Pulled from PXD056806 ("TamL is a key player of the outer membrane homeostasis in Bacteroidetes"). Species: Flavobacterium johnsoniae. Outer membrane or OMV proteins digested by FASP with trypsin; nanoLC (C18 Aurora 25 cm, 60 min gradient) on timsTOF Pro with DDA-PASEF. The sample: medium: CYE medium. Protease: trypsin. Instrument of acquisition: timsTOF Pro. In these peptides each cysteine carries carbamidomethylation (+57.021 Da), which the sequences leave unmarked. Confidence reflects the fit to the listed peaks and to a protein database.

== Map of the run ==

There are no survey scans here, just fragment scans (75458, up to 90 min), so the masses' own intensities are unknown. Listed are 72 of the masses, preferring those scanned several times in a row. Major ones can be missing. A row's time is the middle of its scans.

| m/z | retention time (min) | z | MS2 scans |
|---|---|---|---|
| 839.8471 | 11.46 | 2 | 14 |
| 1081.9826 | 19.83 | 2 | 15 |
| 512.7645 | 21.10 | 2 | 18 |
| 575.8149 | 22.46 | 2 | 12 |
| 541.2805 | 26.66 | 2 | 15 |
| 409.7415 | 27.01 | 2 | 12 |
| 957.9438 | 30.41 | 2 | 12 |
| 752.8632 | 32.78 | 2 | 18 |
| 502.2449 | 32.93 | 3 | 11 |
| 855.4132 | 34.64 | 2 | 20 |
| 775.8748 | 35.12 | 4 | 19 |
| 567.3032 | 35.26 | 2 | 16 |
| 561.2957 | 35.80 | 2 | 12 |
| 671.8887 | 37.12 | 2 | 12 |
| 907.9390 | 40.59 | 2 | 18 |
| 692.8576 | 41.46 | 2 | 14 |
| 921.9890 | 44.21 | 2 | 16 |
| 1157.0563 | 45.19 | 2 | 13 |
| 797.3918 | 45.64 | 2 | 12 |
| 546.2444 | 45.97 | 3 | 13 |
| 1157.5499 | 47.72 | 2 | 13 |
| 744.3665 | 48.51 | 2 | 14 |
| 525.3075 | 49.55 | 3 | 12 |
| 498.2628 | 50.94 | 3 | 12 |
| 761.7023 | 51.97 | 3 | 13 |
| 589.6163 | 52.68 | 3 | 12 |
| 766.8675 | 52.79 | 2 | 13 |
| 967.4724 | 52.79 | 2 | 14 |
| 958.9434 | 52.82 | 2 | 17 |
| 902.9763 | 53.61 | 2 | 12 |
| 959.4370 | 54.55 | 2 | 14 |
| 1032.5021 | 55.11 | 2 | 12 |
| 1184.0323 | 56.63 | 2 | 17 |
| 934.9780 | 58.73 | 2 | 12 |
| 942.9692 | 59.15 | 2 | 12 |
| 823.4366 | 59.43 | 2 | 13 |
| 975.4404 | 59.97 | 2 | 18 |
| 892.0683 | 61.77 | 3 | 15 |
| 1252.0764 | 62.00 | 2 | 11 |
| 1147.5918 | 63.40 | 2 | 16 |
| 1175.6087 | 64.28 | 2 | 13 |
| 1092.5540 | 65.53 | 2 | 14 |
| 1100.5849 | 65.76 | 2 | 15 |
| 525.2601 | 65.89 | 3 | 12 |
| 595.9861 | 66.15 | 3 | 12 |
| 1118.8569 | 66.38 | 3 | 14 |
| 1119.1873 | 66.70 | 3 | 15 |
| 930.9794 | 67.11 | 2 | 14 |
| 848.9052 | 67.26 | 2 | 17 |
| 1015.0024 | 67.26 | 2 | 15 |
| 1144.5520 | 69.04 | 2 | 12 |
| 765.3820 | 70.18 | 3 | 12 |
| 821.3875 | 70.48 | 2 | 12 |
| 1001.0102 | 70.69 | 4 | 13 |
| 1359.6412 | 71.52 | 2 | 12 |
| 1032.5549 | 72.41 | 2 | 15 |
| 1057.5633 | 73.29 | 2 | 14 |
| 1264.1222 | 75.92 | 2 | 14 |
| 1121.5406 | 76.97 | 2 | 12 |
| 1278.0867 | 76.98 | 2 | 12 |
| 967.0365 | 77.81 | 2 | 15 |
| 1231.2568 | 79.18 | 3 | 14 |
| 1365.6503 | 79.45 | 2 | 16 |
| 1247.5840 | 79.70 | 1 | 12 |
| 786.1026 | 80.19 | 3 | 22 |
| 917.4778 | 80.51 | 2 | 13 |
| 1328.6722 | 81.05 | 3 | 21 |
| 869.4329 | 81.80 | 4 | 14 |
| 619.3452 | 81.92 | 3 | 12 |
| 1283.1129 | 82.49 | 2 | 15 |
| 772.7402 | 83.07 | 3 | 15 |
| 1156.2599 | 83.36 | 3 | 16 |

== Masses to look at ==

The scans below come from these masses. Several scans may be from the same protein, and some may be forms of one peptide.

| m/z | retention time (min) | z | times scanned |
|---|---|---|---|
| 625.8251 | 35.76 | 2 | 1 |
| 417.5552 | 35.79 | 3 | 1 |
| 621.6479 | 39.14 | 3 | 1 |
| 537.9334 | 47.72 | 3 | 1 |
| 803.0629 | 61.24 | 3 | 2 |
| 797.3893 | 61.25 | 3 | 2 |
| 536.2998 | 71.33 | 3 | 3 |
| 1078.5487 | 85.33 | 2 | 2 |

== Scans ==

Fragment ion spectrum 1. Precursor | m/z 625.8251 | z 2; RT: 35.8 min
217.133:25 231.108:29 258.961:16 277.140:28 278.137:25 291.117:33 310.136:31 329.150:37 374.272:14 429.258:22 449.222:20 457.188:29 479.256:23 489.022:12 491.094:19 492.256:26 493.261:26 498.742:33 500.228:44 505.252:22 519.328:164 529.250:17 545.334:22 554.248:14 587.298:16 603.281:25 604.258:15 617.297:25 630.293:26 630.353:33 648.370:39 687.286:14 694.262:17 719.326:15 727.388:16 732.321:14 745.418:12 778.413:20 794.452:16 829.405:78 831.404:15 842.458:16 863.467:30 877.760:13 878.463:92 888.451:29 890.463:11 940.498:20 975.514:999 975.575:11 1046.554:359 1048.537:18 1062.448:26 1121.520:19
ID: GFAPTEEPFKK (0.99)
Fragment annotation: y8-H2O++ at 479.256, y4 at 519.328, int PTEEP at 554.248, b6 at 603.281, y5 at 648.370, b7 at 732.321, y7 at 878.463, y8 at 975.514, y9 at 1046.554

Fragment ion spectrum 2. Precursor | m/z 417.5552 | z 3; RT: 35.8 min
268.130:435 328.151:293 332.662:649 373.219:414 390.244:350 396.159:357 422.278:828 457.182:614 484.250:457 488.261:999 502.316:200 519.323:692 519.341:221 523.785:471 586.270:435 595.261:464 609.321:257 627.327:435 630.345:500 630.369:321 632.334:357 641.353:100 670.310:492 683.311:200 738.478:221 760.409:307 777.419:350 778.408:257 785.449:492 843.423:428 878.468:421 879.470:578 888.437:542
ID: GFAPTEEPFKK (0.90)
Fragment annotation: int PTE at 328.151, y3 at 422.278, y8++ at 488.261, y4 at 519.323, y9++ at 523.785, y5-H2O at 630.369, y6 at 777.419, y7 at 878.468

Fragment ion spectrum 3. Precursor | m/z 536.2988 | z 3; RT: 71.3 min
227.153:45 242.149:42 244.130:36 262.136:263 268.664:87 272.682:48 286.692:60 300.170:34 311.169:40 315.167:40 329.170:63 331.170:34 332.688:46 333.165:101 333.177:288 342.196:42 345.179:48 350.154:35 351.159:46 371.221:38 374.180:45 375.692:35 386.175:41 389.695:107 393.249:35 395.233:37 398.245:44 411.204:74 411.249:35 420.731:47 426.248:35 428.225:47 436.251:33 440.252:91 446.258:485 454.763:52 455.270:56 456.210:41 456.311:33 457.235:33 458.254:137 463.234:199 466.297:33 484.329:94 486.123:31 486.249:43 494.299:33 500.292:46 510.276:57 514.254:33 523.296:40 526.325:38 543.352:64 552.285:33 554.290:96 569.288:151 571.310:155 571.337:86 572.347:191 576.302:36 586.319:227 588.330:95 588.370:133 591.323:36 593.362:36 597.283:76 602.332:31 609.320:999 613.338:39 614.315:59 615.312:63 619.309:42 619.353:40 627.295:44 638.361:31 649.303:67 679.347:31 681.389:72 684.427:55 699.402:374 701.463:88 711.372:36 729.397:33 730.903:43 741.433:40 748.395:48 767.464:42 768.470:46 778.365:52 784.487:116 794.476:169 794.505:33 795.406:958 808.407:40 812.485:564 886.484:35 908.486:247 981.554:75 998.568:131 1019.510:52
ID: IKTDLQLWYLADK (0.99)
Fragment annotation: int LQ at 242.149, y2-H2O at 244.130, y2 at 262.136, int LW at 300.170, y3-H2O at 315.167, y3 at 333.177, int KTD at 345.179, y6-NH3++ at 389.695, int QLW at 428.225, b4-H2O at 440.252, y4 at 446.258, b4 at 458.254, int LWY at 463.234, a5 at 543.352, b5 at 571.337, y5-H2O at 591.323, y5 at 609.320, b6-H2O at 681.389, b6 at 699.402, b12++ at 730.903, y6-NH3 at 778.365, a7 at 784.487, b7-H2O at 794.476, y6 at 795.406, b7 at 812.485, y7 at 908.486, b8-NH3 at 981.554, b8 at 998.568, y8-NH3 at 1019.510

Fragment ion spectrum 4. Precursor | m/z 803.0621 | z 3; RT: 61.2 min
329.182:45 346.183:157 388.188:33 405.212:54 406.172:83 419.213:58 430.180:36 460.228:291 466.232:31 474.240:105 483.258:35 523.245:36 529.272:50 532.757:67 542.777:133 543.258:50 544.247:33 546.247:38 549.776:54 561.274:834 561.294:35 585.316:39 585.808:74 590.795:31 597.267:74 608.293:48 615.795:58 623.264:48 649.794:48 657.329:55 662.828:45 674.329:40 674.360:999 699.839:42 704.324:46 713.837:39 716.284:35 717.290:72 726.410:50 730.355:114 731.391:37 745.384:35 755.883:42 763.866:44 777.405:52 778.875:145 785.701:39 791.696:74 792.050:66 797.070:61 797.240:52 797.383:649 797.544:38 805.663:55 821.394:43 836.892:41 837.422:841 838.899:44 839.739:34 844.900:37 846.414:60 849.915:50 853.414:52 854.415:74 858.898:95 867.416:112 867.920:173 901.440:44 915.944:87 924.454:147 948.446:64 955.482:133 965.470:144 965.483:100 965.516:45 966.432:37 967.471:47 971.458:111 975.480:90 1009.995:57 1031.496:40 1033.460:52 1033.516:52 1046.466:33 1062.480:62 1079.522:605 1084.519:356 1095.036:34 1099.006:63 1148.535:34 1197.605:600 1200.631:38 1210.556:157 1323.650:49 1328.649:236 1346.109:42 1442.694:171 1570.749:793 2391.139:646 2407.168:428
ID: IVLRDENDELMNQYLTNNGR (0.99)
Fragment annotation: int LTN at 329.182, y3 at 346.183, int QYL at 405.212, int NQY at 406.172, y7++ at 419.213, y4 at 460.228, y8-H2O++ at 474.240, b9++ at 542.777, y5-H2O at 543.258, y5-NH3 at 544.247, y5 at 561.274, b10-NH3++ at 590.795, y10-NH3++ at 597.267, y6-NH3 at 657.329, y6 at 674.360, b6 at 726.410, parent-H2O+++ at 797.070, parent-NH3+++ at 797.383, y7 at 837.422, b14-NH3++ at 858.898, b14++ at 867.416, b14++ M+1 at 867.920, y8-NH3 at 948.446, b8 at 955.482, b16-H2O++ at 965.470, y8 at 965.483, b17++ at 1031.496, y9-NH3 at 1062.480, y9 at 1079.522, b9 at 1084.519, b10 at 1197.605, y10 at 1210.556, y11 at 1323.650, b11 at 1328.649, b12 at 1442.694, b13 at 1570.749, parent at 2407.168

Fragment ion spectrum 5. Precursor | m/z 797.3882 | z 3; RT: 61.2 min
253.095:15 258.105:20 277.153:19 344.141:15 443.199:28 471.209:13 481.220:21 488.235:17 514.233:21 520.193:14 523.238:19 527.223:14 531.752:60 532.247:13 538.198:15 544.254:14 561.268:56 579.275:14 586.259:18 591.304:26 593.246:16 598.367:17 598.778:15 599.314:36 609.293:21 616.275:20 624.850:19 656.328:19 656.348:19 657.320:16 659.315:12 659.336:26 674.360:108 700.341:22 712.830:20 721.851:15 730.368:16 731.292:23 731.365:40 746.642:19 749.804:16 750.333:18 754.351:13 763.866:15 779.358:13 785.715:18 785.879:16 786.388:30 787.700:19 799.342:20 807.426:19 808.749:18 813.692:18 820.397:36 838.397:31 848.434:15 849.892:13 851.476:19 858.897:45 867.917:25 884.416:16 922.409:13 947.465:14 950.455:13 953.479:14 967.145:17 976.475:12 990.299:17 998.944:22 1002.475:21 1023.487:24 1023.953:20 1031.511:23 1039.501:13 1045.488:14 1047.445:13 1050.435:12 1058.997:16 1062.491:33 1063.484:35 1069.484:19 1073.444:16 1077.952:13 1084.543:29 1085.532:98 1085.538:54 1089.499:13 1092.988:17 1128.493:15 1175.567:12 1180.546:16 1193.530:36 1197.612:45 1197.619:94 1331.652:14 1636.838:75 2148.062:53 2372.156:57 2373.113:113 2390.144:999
ID: IVLRDENDELMNQ[Ammonia-loss]YLTNNGR (0.25); or IVLRDENDELMN[Ammonia-loss]QYLTNNGR (0.20)
Fragment annotation for the first candidate: y4-NH3 at 443.199, y9-NH3++ at 523.238, y9++ at 531.752, y5-NH3 at 544.254, y5 at 561.268, b10++ at 599.314, b11-NH3++ at 656.328, y6-H2O at 656.348, y6 at 674.360, b12++ at 721.851, y7-NH3 at 820.397, b14-H2O++ at 849.892, b14++ at 858.897, y17-H2O++ at 1023.953, y9 at 1062.491, b9 at 1084.543, y18++ at 1089.499, y10 at 1193.530, b10 at 1197.612, parent at 2390.144

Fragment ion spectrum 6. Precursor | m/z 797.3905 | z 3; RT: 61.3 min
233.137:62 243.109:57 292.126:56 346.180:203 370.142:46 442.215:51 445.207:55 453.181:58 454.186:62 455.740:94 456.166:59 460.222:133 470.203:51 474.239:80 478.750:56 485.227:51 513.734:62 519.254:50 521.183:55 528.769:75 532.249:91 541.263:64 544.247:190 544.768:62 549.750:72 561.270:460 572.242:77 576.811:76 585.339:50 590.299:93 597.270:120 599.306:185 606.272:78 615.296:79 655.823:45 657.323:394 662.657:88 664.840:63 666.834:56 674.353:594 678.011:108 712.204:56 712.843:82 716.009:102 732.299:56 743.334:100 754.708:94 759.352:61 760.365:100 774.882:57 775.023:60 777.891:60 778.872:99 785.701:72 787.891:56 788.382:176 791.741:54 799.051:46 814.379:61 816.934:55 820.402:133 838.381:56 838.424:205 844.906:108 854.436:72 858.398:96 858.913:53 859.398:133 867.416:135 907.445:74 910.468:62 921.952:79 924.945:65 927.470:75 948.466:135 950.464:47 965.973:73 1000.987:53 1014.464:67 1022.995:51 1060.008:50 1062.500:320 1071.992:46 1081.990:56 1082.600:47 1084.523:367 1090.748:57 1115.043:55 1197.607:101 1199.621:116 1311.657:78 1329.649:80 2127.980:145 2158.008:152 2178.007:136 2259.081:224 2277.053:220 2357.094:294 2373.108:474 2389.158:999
ID: IVLRDENDELMNQ[Ammonia-loss]YLTNNGR (0.25); or IVLRDENDELMN[Ammonia-loss]QYLTNNGR (0.15)
Fragment annotation for the first candidate: y3 at 346.180, y4-H2O at 442.215, y4 at 460.222, int LMNQ[Ammonia-loss] at 470.203, y5-NH3 at 544.247, y5 at 561.270, b10-H2O++ at 590.299, y10++ at 597.270, b10++ at 599.306, b11-H2O++ at 655.823, y6-NH3 at 657.323, b11++ at 664.840, y6 at 674.353, b12-H2O++ at 712.843, y7-NH3 at 820.402, b14++ at 858.913, y8 at 948.466, b16++ at 965.973, b17-NH3++ at 1014.464, b17++ at 1022.995, y9 at 1062.500, b9 at 1084.523, b10 at 1197.607, y18 at 2178.007, y19-H2O at 2259.081, y19 at 2277.053

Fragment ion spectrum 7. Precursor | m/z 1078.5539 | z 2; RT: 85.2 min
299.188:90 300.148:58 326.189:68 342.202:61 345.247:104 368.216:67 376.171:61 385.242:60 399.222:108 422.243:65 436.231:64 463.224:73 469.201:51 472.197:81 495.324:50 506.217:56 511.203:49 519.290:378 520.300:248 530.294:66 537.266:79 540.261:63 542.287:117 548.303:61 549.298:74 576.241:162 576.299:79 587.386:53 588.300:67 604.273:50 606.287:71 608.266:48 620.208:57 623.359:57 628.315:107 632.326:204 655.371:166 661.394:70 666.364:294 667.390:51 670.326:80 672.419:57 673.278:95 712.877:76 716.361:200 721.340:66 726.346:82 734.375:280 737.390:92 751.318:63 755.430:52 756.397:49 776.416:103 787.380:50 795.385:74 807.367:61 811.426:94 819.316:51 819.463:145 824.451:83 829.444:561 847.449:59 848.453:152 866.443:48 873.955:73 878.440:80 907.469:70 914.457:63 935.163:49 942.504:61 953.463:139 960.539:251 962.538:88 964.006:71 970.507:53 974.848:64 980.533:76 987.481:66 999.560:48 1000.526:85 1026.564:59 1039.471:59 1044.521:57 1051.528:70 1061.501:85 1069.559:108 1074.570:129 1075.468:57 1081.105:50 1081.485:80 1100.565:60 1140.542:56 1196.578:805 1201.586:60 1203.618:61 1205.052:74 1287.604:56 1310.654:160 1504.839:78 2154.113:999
ID: ALDLYGTIIGWSEAFPQFK (0.99)
Fragment annotation: int LDL at 342.202, int GTII at 385.242, y3 at 422.243, y4 at 519.290, a5 at 548.303, b5 at 576.299, y5 at 666.364, b7-H2O at 716.361, b7 at 734.375, y6 at 737.390, a8 at 819.463, b8-H2O at 829.444, b8 at 847.449, y7 at 866.443, y8 at 953.463, b9 at 960.539, b10-H2O at 999.560, parent-H2O++ at 1069.559, y10 at 1196.578, b11 at 1203.618

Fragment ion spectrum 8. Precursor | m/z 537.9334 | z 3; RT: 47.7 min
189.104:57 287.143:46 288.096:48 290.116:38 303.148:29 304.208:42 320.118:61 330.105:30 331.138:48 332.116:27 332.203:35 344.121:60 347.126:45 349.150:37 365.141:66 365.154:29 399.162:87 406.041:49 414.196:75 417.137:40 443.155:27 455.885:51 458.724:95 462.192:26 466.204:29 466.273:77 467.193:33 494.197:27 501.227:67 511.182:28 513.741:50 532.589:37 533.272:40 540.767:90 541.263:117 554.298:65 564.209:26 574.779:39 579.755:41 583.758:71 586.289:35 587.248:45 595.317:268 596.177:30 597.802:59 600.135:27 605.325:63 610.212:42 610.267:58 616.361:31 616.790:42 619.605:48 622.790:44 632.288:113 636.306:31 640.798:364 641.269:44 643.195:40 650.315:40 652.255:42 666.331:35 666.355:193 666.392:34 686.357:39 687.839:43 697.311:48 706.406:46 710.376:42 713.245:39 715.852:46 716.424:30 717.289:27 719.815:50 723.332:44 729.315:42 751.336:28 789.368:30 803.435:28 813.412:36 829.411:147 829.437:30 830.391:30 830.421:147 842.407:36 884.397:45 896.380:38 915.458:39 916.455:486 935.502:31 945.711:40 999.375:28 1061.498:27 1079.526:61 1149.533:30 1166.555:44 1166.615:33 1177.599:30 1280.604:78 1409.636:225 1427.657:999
ID: ALFNSYSYAEYRK (0.99)
Fragment annotation: int FNS-H2O at 331.138, b3 at 332.203, int FNS at 349.150, y7++ at 458.724, y3 at 466.273, b5 at 533.272, y9-H2O++ at 574.779, y4 at 595.317, y10-NH3++ at 632.288, y10++ at 640.798, y5 at 666.355, y6 at 829.411, y6 M+1 at 830.421, y7 at 916.455, y8-H2O at 1061.498, y8 at 1079.526, y9-NH3 at 1149.533, y9 at 1166.555, y10 at 1280.604, y11-H2O at 1409.636, y11 at 1427.657

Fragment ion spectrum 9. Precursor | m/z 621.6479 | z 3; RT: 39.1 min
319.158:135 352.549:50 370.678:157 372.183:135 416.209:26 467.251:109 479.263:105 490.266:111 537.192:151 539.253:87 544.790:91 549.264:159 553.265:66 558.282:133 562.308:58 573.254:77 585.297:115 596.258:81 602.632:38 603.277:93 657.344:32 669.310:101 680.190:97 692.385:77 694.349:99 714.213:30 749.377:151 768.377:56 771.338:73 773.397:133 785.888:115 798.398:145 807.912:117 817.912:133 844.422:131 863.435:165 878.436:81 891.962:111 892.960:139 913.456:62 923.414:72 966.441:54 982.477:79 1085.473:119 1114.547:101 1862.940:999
ID: HLVETNKEYPVSFN[Deamidated]GK (0.75)
Fragment annotation: y3 at 319.158, b8-H2O++ at 467.251, b4 at 479.263, b9-NH3++ at 549.264, y5 at 553.265, b5-H2O at 562.308, y10++ at 585.297, int PVSFN[Deamidated]G at 603.277, b6 at 694.349, y7 at 749.377, y14-NH3++ at 798.398, y15++ at 863.435, b9 at 1114.547

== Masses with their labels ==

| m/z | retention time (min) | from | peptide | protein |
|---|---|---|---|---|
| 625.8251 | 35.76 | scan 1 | GFAPTEEPFKK | leuS |
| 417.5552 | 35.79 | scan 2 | GFAPTEEPFKK | leuS |
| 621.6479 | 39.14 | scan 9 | HLVETNKEYPVSFN[Deamidated]GK (uncertain) | leuS, if the peptide is right |
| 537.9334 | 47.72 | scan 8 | ALFNSYSYAEYRK | Thioredoxin family protein (A5FMG8) |
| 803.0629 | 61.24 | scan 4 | IVLRDENDELMNQYLTNNGR | Thioredoxin family protein (A5FMG8) |
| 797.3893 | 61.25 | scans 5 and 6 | IVLRDENDELMNQ[Ammonia-loss]YLTNNGR (only a guess) | Thioredoxin family protein (A5FMG8), if the peptide is right |
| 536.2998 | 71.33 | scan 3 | IKTDLQLWYLADK | Thioredoxin family protein (A5FMG8) |
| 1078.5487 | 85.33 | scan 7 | ALDLYGTIIGWSEAFPQFK | Hypothetical lipoprotein (A5FNX9) |

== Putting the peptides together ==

- Scans 3, 4 and 8: 3 peptides of Thioredoxin family protein (Fjoh_0571, A5FMG8). These scans cover residues 8-20, 110-129 and 173-185 of its 205 residues. Scans 5 and 6 may belong here too.